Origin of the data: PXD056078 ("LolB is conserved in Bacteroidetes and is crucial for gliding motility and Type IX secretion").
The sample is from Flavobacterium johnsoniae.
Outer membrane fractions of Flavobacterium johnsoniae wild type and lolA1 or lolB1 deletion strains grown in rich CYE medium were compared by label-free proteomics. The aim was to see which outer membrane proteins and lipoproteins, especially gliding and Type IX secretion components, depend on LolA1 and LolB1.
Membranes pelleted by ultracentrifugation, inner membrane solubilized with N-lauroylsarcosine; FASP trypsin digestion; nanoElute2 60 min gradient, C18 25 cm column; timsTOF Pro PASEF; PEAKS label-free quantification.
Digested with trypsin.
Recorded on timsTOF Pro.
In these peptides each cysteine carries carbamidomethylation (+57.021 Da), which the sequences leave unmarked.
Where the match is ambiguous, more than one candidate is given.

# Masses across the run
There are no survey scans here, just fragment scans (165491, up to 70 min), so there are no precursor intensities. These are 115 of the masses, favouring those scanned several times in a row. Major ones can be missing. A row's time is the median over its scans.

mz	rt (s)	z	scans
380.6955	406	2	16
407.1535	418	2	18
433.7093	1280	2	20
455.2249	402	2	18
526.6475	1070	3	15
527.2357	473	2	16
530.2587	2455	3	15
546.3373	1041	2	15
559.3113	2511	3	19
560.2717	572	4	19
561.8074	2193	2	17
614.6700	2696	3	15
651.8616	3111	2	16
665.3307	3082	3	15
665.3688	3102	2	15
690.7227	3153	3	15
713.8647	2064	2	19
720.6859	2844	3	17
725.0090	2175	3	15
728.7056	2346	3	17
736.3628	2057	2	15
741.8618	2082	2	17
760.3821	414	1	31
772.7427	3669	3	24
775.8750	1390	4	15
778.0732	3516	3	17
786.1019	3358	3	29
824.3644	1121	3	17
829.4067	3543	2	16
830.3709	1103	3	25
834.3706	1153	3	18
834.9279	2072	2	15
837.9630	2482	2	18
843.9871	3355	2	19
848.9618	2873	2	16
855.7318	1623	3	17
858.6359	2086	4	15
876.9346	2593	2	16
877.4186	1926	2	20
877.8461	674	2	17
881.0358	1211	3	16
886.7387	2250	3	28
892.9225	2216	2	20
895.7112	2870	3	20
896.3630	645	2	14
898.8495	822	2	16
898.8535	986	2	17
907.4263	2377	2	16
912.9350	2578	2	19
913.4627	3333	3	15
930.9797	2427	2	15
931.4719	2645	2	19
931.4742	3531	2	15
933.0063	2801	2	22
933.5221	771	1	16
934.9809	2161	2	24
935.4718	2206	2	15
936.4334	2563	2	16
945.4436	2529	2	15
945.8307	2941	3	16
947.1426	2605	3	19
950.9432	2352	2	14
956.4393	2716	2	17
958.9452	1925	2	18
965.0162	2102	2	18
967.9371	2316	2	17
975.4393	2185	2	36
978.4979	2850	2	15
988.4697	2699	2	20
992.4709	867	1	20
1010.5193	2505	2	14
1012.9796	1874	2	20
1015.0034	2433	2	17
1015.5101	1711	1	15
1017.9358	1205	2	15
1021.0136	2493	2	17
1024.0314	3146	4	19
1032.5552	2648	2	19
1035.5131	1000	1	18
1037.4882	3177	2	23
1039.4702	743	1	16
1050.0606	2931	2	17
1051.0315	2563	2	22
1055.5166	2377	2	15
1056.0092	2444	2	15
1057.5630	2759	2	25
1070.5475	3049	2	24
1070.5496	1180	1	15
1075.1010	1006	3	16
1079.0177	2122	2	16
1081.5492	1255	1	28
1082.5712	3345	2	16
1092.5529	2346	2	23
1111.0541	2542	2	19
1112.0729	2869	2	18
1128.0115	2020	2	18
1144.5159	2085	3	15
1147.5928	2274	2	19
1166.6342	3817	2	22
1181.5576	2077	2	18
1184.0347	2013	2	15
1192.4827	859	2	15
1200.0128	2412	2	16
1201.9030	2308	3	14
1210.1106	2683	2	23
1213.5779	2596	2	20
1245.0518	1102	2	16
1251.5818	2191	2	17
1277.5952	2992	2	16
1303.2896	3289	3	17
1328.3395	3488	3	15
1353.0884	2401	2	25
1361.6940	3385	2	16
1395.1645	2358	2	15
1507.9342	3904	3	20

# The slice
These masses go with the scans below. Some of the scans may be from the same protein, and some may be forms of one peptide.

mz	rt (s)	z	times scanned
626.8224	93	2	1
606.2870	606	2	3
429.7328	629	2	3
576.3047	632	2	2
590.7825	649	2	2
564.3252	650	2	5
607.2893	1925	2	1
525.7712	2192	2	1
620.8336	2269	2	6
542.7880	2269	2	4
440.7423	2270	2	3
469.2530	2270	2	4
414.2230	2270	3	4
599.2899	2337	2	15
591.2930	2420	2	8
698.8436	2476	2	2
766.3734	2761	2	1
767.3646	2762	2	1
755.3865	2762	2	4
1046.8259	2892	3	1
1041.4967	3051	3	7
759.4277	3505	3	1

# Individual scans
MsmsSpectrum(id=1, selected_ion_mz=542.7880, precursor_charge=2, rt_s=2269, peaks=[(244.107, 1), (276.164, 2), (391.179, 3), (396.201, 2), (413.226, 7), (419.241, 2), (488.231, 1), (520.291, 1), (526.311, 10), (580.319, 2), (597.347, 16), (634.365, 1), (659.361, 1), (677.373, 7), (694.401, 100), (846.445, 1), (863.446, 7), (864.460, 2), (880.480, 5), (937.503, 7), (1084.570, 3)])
Putative peptide: FGWPAIHTR (prob. 99%)
Fragment matches:
276.164: y2
413.226: y3
526.311: y4
597.347: y5
694.401: y6
880.480: y7
937.503: y8
391.179: b3
488.231: b4
396.201: y3-NH3
580.319: y5-NH3
677.373: y6-NH3
863.446: y7-NH3
1084.570: prec
244.107: int. GW
419.241: int. PAIH
520.291: int. PAIHT

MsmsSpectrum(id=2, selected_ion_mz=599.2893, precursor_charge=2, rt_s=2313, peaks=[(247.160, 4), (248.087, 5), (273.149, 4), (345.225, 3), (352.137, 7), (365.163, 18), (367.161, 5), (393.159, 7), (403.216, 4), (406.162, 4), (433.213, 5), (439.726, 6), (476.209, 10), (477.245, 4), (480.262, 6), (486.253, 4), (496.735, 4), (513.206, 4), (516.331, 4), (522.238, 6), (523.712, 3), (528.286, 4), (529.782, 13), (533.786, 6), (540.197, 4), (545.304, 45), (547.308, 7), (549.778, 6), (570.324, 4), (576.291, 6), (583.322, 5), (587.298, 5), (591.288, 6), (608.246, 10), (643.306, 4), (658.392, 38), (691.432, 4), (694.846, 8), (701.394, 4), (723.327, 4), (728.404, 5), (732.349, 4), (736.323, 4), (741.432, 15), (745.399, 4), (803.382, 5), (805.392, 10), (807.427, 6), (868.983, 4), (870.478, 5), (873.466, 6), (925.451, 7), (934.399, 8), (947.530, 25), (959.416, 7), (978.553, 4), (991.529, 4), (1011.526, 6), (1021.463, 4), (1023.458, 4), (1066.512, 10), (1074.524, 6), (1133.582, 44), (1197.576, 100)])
Putative peptide: MGGFM(ox)IAEVAR (prob. 98%)
Fragment matches:
345.225: y3
545.304: y5
658.392: y6
403.216: y7²⁺
393.159: b4
540.197: b5
1023.458: b10
365.163: a4
1197.576: prec

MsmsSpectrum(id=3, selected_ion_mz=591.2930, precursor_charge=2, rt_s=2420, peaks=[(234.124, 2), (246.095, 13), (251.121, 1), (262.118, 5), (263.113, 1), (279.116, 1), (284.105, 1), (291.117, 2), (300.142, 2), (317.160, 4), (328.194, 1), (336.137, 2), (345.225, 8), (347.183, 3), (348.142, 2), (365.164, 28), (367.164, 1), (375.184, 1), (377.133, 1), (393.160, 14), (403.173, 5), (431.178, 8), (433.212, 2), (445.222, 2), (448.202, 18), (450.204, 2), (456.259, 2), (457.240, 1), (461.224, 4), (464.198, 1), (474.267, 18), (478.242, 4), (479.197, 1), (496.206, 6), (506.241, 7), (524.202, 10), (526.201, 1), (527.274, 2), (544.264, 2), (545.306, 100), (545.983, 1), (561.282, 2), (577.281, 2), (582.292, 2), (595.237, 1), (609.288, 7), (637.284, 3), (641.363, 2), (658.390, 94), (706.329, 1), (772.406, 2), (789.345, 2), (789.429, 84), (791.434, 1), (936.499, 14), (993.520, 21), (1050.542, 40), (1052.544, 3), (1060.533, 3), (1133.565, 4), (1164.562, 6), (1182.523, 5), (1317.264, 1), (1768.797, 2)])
Relative to scan 2, the neutral mass is about 15.99 Da lighter. Shared peaks include scan 2's b4, y3, y5 and y6. Moved by the same mass: that scan's b5 to 524.202.
Putative peptide: MGGFMIAEVAR (prob. 99%)
Fragment matches:
345.225: y3
474.267: y4
545.306: y5
658.390: y6
789.429: y7
936.499: y8
993.520: y9
1050.542: y10
393.160: b4
524.202: b5
637.284: b6
456.259: y4-H2O
457.240: y4-NH3
641.363: y6-NH3
772.406: y7-NH3
365.164: a4
496.206: a5
609.288: a6
582.292: prec-H2O²⁺
251.121: int. FM-CO
262.118: int. GGF
279.116: int. FM
336.137: int. GFM

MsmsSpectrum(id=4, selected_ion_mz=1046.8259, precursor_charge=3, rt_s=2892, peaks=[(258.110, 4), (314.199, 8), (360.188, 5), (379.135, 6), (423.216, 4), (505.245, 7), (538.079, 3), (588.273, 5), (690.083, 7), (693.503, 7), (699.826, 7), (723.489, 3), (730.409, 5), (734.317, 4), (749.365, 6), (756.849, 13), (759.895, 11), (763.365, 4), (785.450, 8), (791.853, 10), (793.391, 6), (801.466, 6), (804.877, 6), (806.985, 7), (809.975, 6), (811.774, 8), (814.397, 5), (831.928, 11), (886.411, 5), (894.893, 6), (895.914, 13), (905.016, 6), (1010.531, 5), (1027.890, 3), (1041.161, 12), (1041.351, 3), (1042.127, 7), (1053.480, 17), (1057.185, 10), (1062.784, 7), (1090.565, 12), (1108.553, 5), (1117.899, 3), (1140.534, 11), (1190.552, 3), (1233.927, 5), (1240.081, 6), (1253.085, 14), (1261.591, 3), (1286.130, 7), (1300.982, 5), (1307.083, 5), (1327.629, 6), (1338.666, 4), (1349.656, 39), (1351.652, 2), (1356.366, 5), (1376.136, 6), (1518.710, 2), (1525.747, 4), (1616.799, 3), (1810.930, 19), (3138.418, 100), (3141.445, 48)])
Putative peptide: EQVEAM(ox)GVHVGCVITYPDEFMILNENK (prob. 60%); or anything else (prob. 40%)
Fragment matches:
730.409: y6
1349.656: y11
756.849: y12²⁺
258.110: b2
1525.747: b14
763.365: b14²⁺
1261.591: b22²⁺
804.877: b15-H2O²⁺
886.411: b16-H2O²⁺
1253.085: b22-NH3²⁺
1041.161: prec-NH3³⁺

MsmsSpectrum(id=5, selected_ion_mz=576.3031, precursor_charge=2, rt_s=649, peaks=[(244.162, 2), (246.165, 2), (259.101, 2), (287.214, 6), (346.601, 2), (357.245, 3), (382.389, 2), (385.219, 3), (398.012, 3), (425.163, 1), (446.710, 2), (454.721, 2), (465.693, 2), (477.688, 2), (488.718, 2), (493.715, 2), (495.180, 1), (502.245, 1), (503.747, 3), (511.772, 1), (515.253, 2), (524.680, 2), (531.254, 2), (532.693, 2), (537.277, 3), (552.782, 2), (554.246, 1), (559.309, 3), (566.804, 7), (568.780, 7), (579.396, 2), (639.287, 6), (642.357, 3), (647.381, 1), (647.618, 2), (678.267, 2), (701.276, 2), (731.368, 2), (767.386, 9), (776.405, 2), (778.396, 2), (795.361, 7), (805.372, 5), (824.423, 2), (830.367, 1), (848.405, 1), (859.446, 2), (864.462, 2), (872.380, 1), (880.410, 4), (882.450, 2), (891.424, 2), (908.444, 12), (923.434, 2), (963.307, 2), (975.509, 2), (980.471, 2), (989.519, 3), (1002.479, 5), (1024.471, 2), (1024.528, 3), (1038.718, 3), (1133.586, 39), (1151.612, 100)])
Putative peptide: LRDKEEIPK and an aluminium ion in place of three protons (+23.958 Da), position not fixed by the fragments (prob. 90%)
Fragment matches:
244.162: y2
357.245: y3
639.287: y5
767.386: y6
385.219: b3
642.357: b5
795.361: b6
908.444: b7
454.721: b7²⁺
891.424: b7-NH3

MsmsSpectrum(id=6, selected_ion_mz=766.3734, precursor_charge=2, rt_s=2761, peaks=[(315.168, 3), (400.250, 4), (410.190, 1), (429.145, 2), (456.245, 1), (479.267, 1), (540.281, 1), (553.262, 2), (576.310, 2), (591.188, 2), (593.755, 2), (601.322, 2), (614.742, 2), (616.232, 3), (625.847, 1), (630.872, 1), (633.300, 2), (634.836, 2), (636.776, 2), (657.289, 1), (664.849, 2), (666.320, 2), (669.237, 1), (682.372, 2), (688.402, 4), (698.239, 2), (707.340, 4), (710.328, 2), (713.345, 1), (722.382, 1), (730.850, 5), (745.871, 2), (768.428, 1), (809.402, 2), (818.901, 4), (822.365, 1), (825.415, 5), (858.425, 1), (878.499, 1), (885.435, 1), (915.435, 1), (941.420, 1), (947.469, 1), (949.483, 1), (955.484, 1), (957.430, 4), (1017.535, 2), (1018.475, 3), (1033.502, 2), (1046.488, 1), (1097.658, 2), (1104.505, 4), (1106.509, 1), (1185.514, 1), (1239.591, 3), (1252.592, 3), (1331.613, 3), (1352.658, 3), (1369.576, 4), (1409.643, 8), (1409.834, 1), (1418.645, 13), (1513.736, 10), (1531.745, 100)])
Putative peptide: LSNIFIDLGCETK plus a sodium ion in place of a proton (+21.982 Da), site not determined (prob. 40%); or anything else (prob. 60%)
Fragment matches:
616.232: y5
957.430: y8
1104.505: y9
1331.613: y11
666.320: y11²⁺
1418.645: y12
315.168: b3
688.402: b6
1531.745: prec

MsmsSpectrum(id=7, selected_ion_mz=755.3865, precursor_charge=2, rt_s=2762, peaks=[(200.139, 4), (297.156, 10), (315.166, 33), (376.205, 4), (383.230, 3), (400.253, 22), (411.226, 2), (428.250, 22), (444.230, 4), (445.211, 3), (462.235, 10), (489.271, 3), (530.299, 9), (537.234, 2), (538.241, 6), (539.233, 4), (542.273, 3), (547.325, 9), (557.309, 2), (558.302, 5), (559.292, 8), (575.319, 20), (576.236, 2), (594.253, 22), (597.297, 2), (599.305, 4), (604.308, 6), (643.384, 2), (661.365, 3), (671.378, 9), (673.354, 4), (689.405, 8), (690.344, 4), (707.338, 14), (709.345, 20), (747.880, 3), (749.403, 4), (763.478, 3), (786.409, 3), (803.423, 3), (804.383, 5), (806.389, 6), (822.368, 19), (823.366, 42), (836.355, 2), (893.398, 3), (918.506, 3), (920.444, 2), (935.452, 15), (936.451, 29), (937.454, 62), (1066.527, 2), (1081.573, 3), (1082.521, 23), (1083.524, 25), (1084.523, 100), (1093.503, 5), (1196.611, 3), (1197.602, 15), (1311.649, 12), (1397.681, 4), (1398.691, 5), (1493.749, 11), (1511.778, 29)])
Putative peptide: LSNIFIDLGCETK (prob. 99%)
Fragment matches:
537.234: y4
594.253: y5
707.338: y6
822.368: y7
935.452: y8
1082.521: y9
315.166: b3
428.250: b4
575.319: b5
803.423: b7
297.156: b3-H2O
411.226: b4-NH3
557.309: b5-H2O
671.378: b6-NH3
786.409: b7-NH3
400.253: a4
547.325: a5
462.235: int. SNIF
489.271: int. IFID
1083.524: y9+i

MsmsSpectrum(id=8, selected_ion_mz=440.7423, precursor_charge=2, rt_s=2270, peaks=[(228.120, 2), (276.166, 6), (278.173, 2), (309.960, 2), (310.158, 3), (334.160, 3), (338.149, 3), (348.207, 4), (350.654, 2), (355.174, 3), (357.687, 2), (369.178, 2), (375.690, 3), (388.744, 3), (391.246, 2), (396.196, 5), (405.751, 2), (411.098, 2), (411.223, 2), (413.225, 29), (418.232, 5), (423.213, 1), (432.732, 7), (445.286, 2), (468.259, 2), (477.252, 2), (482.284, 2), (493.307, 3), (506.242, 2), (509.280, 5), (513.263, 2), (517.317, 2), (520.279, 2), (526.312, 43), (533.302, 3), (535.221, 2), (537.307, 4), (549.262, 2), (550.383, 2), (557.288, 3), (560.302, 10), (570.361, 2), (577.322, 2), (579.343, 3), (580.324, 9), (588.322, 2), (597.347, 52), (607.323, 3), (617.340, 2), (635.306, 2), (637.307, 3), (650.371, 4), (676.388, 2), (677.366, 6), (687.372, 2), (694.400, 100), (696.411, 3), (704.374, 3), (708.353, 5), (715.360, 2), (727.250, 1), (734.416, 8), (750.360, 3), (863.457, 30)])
Relative to scan 1, the neutral mass is about 204.09 Da lighter. The peaks in common include scan 1's y2, y3, y4, y5 and y6.
Putative peptide: WPAIHTR (prob. 99%)
Fragment matches:
276.166: y2
413.225: y3
526.312: y4
597.347: y5
694.400: y6
355.174: b3
468.259: b4
396.196: y3-NH3
509.280: y4-NH3
579.343: y5-H2O
580.324: y5-NH3
676.388: y6-H2O
677.366: y6-NH3

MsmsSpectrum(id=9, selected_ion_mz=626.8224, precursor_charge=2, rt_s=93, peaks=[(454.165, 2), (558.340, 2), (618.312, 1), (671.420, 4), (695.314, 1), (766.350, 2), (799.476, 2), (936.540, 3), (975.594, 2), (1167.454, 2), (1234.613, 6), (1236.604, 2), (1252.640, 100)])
Putative peptide: GGSDHQIAPSKR (prob. 90%)
Fragment matches:
558.340: y5
671.420: y6
799.476: y7
936.540: y8
454.165: b5
695.314: b7
766.350: b8
618.312: prec-NH3²⁺
1252.640: prec

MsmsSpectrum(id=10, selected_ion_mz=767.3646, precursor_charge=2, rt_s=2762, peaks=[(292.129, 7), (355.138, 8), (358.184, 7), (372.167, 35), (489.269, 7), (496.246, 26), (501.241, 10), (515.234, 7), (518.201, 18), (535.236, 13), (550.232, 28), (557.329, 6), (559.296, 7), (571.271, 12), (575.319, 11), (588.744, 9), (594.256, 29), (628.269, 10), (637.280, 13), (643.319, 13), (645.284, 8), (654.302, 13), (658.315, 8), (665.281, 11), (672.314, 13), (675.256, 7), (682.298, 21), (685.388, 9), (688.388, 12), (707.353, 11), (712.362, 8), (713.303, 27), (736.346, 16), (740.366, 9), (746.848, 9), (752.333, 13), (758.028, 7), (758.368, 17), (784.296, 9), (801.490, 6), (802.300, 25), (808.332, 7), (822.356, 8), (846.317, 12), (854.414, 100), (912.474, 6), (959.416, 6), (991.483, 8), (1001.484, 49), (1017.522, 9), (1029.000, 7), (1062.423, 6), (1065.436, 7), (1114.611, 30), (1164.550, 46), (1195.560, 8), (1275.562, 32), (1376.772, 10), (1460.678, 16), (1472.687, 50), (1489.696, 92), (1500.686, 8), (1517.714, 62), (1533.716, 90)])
Putative peptide: LSNIFIDLGCETK plus an aluminium ion in place of three protons (+23.958 Da), site not determined (prob. 40%); or anything else (prob. 60%)
Fragment matches:
594.256: y5
707.353: y6
846.317: y7
959.416: y8
575.319: b5
758.368: prec-H2O²⁺
1533.716: prec

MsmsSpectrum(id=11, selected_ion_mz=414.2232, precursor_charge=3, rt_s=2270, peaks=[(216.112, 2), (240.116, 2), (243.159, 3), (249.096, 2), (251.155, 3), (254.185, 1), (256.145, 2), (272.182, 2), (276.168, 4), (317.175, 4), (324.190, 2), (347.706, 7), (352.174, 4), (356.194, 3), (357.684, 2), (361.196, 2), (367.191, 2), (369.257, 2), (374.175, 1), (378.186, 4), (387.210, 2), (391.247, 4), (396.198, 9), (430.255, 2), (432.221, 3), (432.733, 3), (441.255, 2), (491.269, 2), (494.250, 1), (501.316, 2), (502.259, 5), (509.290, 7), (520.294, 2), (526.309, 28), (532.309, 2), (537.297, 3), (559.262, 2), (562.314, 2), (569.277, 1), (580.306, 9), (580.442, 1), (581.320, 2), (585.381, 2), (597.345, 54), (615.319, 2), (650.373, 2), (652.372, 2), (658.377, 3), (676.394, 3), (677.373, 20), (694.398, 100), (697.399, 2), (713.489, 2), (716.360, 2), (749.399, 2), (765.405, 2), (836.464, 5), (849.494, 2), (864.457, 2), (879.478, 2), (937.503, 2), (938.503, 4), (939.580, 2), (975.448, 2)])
Against scan 1, the neutral mass is about 156.09 Da heavier. Shared peaks include that scan's y2, y4, y5, y6 and y8.
Putative peptide: GVFGWPAIHTR (prob. 99%)
Fragment matches:
276.168: y2
526.309: y4
597.345: y5
694.398: y6
347.706: y6²⁺
937.503: y8
396.198: y3-NH3
509.290: y4-NH3
676.394: y6-H2O
677.373: y6-NH3

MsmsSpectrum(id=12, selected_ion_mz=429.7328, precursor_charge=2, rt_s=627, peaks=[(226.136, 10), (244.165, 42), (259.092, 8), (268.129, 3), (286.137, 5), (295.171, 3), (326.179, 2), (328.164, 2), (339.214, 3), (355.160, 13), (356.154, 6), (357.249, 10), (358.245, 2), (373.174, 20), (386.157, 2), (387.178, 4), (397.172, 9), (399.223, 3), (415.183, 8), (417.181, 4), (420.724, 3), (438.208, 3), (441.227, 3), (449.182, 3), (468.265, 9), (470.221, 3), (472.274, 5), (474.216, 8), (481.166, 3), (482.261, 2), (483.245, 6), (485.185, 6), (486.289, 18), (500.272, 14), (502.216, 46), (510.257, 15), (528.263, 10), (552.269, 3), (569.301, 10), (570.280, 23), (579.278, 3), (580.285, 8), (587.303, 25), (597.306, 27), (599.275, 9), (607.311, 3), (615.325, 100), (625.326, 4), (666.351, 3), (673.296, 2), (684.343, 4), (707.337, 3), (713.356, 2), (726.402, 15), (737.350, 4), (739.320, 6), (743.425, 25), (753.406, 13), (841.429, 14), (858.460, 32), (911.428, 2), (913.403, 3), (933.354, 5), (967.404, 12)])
Compared with scan 5, this peptide measures about 293.14 Da lighter. Recurring here: that scan's y2 and y3. Shifted by that mass: that scan's b6 to 502.216 (b4 here).
Putative peptide: DKEEIPK (prob. 99%)
Fragment matches:
244.165: y2
357.249: y3
486.289: y4
615.325: y5
743.425: y6
373.174: b3
502.216: b4
726.402: y6-NH3
355.160: b3-H2O
485.185: b4-NH3
474.216: a4
420.724: prec-H2O²⁺
858.460: prec
259.092: int. EE
500.272: int. KEEI

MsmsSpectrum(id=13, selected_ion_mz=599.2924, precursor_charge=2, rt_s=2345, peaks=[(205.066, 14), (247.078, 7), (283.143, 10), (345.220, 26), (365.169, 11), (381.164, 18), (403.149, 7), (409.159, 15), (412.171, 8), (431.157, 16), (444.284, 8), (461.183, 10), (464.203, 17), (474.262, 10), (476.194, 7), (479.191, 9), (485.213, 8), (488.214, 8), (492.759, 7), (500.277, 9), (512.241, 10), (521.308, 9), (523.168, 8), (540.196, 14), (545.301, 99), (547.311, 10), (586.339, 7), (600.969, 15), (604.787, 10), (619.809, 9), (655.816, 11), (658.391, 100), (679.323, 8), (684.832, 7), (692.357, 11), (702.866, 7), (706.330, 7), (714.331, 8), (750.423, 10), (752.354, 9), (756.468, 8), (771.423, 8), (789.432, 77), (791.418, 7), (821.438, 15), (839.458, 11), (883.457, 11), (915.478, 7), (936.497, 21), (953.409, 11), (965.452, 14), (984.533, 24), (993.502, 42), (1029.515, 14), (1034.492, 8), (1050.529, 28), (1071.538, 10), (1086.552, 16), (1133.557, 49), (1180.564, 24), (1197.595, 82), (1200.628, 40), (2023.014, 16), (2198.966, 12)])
Same precursor as scan 2. A modification may sit on another residue here, which would move the fragments between the two sites. Recurring here: that scan's b5, y3, y5 and y6.
Putative peptide: M(ox)GGFMIAEVAR (prob. 99%)
Fragment matches:
345.220: y3
474.262: y4
545.301: y5
658.391: y6
789.432: y7
936.497: y8
993.502: y9
1050.529: y10
205.066: b2
409.159: b4
540.196: b5
771.423: y7-H2O
476.194: b5-CH4SO

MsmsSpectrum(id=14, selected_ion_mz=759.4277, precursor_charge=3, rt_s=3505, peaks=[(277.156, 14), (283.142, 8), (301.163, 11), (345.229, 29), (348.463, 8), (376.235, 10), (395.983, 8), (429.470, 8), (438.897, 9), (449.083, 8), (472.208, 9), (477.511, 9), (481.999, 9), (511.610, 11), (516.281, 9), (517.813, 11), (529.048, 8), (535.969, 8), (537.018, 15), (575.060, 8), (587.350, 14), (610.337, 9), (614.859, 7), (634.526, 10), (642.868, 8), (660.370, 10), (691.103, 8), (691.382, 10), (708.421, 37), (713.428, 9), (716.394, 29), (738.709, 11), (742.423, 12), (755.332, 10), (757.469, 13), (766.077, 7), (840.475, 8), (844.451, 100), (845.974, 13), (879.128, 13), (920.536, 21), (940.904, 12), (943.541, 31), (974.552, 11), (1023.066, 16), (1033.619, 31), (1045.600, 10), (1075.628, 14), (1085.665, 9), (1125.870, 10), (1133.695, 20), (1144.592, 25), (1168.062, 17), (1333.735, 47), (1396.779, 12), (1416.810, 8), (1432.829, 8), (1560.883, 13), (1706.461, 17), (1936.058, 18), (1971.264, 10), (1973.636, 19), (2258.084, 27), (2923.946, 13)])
Putative peptide: KTLPFGLYIVNSVQEEIGLR (prob. 90%)
Fragment matches:
345.229: y3
716.394: y6
844.451: y7
1144.592: y10
587.350: b5
757.469: b7
920.536: b8
1033.619: b9
1333.735: b12
1432.829: b13
1560.883: b14
614.859: b11-H2O²⁺
691.382: int. PFGLYI

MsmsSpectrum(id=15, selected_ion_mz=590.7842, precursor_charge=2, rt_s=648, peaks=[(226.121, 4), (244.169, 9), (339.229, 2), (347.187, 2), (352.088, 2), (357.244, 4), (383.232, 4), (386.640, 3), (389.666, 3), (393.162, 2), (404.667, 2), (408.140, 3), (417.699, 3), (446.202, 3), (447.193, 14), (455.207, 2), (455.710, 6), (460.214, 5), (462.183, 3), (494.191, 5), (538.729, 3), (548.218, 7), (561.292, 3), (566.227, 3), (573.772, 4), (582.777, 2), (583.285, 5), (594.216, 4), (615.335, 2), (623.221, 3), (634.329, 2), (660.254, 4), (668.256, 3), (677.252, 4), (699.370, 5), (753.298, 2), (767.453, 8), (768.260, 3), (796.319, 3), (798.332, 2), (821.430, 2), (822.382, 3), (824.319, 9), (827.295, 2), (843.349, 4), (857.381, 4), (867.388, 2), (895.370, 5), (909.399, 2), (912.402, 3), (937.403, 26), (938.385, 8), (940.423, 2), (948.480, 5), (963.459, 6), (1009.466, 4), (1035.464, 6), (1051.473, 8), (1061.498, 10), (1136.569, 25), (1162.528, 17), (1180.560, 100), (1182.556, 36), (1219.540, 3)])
Putative peptide: not identified

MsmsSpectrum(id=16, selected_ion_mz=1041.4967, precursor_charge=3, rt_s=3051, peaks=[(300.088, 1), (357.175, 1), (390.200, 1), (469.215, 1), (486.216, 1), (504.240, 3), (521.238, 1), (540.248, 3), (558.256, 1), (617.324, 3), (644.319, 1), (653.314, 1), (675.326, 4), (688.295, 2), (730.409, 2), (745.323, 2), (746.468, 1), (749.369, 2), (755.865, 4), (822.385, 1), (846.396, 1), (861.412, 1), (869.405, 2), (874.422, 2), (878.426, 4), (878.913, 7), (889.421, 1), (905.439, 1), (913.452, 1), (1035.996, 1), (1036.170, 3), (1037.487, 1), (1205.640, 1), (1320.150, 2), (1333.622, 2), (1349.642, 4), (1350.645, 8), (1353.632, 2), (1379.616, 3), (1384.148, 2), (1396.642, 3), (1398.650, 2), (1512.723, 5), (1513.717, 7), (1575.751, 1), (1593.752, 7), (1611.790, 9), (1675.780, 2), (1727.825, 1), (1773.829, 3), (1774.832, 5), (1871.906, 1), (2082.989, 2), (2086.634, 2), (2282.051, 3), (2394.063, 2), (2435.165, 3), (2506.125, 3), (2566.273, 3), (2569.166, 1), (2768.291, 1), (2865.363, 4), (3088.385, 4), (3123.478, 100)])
Putative peptide: EQVEAMGVHVGCVITYPDEFMILNENK (prob. 99%)
Fragment matches:
390.200: y3
504.240: y4
617.324: y5
730.409: y6
1349.642: y11
675.326: y11²⁺
1512.723: y12
913.452: y15²⁺
2435.165: y21
2865.363: y25
357.175: b3
486.216: b4
688.295: b6
745.323: b7
1396.642: b13
1773.829: b16
2506.125: b22
1379.616: b13-NH3
1593.752: b15-NH3
878.426: b16-H2O²⁺
878.913: b16-NH3²⁺
1513.717: y12+i
1774.832: b16+i

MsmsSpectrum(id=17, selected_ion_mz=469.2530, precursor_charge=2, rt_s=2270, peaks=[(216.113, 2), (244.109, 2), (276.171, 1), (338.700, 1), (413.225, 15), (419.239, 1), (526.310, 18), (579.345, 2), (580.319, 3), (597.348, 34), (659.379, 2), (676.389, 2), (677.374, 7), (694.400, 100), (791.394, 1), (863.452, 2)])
Against scan 8, this peptide measures about 57.02 Da heavier. Recurring here: scan 8's y2, y3, y4, y5 and y6.
Putative peptide: GWPAIHTR (prob. 99%)
Fragment matches:
276.171: y2
413.225: y3
526.310: y4
597.348: y5
694.400: y6
244.109: b2
580.319: y5-NH3
676.389: y6-H2O
677.374: y6-NH3
338.700: y6-H2O²⁺
863.452: y7-NH3
216.113: a2
419.239: int. PAIH

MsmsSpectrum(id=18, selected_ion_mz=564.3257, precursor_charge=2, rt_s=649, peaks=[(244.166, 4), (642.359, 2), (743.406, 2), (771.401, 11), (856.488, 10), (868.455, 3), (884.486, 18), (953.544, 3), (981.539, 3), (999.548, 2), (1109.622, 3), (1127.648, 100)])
Against scan 5, this peptide measures about 23.95 Da lighter. The peaks in common include scan 5's b5 and y2. Shifted by that mass: scan 5's b6 to 771.401, b7 to 884.486.
Putative peptide: LRDKEEIPK (prob. 99%)
Fragment matches:
244.166: y2
642.359: b5
771.401: b6
884.486: b7
981.539: b8
743.406: a6
856.488: a7
953.544: a8
1127.648: prec

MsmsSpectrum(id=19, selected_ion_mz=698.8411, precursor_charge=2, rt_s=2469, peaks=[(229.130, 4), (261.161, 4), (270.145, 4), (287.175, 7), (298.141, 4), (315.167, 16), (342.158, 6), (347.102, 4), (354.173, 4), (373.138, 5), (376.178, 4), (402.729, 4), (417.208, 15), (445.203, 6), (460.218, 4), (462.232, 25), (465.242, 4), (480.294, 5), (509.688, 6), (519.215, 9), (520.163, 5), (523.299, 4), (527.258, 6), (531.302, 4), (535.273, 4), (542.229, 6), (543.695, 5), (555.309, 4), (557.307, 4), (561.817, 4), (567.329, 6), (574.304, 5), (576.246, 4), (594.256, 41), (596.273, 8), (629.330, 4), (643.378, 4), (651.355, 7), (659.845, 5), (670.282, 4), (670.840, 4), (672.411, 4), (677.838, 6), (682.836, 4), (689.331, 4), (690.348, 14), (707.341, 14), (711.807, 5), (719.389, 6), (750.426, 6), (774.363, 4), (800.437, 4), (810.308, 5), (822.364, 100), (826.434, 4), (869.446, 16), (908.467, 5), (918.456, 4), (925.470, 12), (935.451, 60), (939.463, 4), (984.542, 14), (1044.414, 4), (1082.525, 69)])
Relative to scan 7, this peptide measures about 113.09 Da lighter. The peaks in common include that scan's y5, y6, y7, y8 and y9. Moved by the same mass: that scan's b4 to 315.167 (b3 here), b5 to 462.232 (b4 here), b7 to 690.348 (b6 here).
Putative peptide: SNIFIDLGCETK (prob. 90%)
Fragment matches:
594.256: y5
707.341: y6
354.173: y6²⁺
822.364: y7
935.451: y8
1082.525: y9
315.167: b3
462.232: b4
690.348: b6
576.246: y5-H2O
689.331: y6-H2O
298.141: b3-NH3
445.203: b4-NH3
557.307: b5-H2O
287.175: a3
261.161: int. IF
347.102: int. GCE

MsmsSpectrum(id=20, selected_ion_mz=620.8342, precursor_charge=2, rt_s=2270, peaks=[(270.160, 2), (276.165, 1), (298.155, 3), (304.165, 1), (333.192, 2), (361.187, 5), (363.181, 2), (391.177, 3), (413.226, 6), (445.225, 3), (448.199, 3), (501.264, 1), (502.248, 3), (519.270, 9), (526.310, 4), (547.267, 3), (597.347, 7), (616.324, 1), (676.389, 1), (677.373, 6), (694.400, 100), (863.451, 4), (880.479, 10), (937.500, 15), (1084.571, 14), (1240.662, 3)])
Same neutral mass as scan 11, in a different charge state and at about the same time. Shared peaks include that scan's y2, y4, y5, y6 and y8.
Putative peptide: GVFGWPAIHTR (prob. 99%)
Fragment matches:
276.165: y2
413.226: y3
526.310: y4
597.347: y5
694.400: y6
880.479: y7
937.500: y8
1084.571: y9
304.165: b3
361.187: b4
547.267: b5
676.389: y6-H2O
677.373: y6-NH3
863.451: y7-NH3
333.192: a4
519.270: a5
1240.662: prec
391.177: int. FGW

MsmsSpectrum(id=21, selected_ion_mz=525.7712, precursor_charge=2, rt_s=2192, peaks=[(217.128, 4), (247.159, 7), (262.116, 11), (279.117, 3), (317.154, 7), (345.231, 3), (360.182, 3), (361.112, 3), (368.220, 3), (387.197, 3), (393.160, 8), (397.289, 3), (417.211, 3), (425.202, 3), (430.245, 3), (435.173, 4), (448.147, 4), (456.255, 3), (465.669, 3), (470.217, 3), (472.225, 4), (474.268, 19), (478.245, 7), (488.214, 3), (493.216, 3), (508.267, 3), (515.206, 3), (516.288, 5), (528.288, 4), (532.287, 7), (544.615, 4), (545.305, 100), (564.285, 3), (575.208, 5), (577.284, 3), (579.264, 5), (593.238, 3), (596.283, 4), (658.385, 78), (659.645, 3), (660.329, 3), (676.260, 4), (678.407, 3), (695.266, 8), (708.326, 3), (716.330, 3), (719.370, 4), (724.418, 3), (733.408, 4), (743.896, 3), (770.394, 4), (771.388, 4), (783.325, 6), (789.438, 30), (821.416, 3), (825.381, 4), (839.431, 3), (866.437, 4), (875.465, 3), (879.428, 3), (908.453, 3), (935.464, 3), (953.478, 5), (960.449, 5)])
Relative to scan 3, the neutral mass is about 131.04 Da lighter. The peaks in common include scan 3's y3, y4, y5, y6 and y7. Moved by the same mass: that scan's b4 to 262.116 (b3 here), b5 to 393.160 (b4 here).
Putative peptide: GGFMIAEVAR (prob. 99%)
Fragment matches:
345.231: y3
474.268: y4
545.305: y5
658.385: y6
789.438: y7
262.116: b3
393.160: b4
577.284: b6
456.255: y4-H2O
528.288: y5-NH3
279.117: int. FM

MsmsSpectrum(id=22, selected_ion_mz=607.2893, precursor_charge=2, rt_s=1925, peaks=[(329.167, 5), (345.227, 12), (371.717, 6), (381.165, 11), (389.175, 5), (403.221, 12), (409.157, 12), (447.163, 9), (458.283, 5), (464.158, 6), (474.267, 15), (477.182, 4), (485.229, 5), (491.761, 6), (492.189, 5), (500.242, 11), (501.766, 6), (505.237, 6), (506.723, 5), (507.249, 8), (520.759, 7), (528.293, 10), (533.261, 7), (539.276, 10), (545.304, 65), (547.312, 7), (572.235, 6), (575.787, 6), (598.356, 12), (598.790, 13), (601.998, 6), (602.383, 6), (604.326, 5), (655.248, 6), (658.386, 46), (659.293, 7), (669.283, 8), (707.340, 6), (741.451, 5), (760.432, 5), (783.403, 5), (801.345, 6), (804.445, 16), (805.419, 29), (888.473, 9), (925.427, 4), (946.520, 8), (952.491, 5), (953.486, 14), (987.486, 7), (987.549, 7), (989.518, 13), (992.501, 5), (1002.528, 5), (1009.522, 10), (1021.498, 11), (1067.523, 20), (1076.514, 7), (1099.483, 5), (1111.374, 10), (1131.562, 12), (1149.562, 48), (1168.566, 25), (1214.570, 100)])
Compared with scan 13, the neutral mass is about 15.99 Da heavier. Recurring here: that scan's b4, y3, y4, y5 and y6. Shifted by that mass: scan 13's y7 to 805.419, y8 to 952.491.
Putative peptide: M(ox)GGFM(ox)IAEVAR (prob. 99%)
Fragment matches:
345.227: y3
474.267: y4
545.304: y5
658.386: y6
805.419: y7
403.221: y7²⁺
952.491: y8
1009.522: y9
409.157: b4
669.283: b6
992.501: y9-NH3
492.189: b5-CH4SO

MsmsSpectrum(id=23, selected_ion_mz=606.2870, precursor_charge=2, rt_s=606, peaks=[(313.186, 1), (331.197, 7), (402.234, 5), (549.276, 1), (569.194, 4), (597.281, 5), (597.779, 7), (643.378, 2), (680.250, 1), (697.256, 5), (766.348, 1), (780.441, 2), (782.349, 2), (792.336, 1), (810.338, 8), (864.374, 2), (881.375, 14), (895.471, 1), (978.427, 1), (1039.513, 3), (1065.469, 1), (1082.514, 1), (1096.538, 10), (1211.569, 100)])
Putative peptide: N(deam)GGSDHQIAPSK (prob. 99%)
Fragment matches:
331.197: y3
402.234: y4
643.378: y6
780.441: y7
895.471: y8
1039.513: y10
1096.538: y11
569.194: b6
697.256: b7
810.338: b8
881.375: b9
978.427: b10
1065.469: b11
313.186: y3-H2O
792.336: b8-H2O
597.281: prec-H2O²⁺
597.779: prec-NH3²⁺
1211.569: prec

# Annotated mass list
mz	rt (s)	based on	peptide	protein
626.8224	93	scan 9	GGSDHQIAPSKR	Putative aminopeptidase FrvX (A0A1M5VX48)
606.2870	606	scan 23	N(deam)GGSDHQIAPSK	Putative aminopeptidase FrvX (A0A1M5VX48)
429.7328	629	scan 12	DKEEIPK	Putative aminopeptidase FrvX (A0A1M5VX48)
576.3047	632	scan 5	LRDKEEIPK and an aluminium ion in place of three protons (+23.958 Da), position not fixed by the fragments	Putative aminopeptidase FrvX (A0A1M5VX48)
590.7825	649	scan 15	unknown	-
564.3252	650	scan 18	LRDKEEIPK	Putative aminopeptidase FrvX (A0A1M5VX48)
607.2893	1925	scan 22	M(ox)GGFM(ox)IAEVAR	Putative aminopeptidase FrvX (A0A1M5VX48)
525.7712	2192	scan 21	GGFMIAEVAR	Putative aminopeptidase FrvX (A0A1M5VX48)
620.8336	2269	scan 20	GVFGWPAIHTR	Putative aminopeptidase FrvX (A0A1M5VX48)
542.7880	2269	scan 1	FGWPAIHTR	Putative aminopeptidase FrvX (A0A1M5VX48)
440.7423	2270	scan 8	WPAIHTR	Putative aminopeptidase FrvX (A0A1M5VX48)
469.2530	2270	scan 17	GWPAIHTR	Putative aminopeptidase FrvX (A0A1M5VX48)
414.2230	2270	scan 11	GVFGWPAIHTR	Putative aminopeptidase FrvX (A0A1M5VX48)
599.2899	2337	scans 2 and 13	M(ox)GGFMIAEVAR	Putative aminopeptidase FrvX (A0A1M5VX48)
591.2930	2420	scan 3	MGGFMIAEVAR	Putative aminopeptidase FrvX (A0A1M5VX48)
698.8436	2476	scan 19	SNIFIDLGCETK	Putative aminopeptidase FrvX (A0A1M5VX48)
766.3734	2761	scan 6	LSNIFIDLGCETK plus a sodium ion in place of a proton (+21.982 Da), site not determined (only a guess)	Putative aminopeptidase FrvX (A0A1M5VX48), if the peptide is right
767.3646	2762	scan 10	LSNIFIDLGCETK with an aluminium ion in place of three protons (+23.958 Da) (unlocalised) (only a guess)	Putative aminopeptidase FrvX (A0A1M5VX48), if the peptide is right
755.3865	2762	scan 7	LSNIFIDLGCETK	Putative aminopeptidase FrvX (A0A1M5VX48)
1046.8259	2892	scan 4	EQVEAM(ox)GVHVGCVITYPDEFMILNENK (uncertain)	Putative aminopeptidase FrvX (A0A1M5VX48), if the peptide is right
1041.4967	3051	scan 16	EQVEAMGVHVGCVITYPDEFMILNENK	Putative aminopeptidase FrvX (A0A1M5VX48)
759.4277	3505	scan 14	KTLPFGLYIVNSVQEEIGLR	Putative aminopeptidase FrvX (A0A1M5VX48)

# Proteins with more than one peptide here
- Scans 1, 2, 3, 5, 7, 8, 9, 11, 12, 13, 14, 16, 17, 18, 19, 20, 21, 22 and 23: 14 peptides of Putative aminopeptidase FrvX (SAMN05444388_1213, A0A1M5VX48). These scans cover residues 93-105, 117-176, 186-196 and 203-222 of its 362 residues. Scans 4, 6 and 10 may belong here too.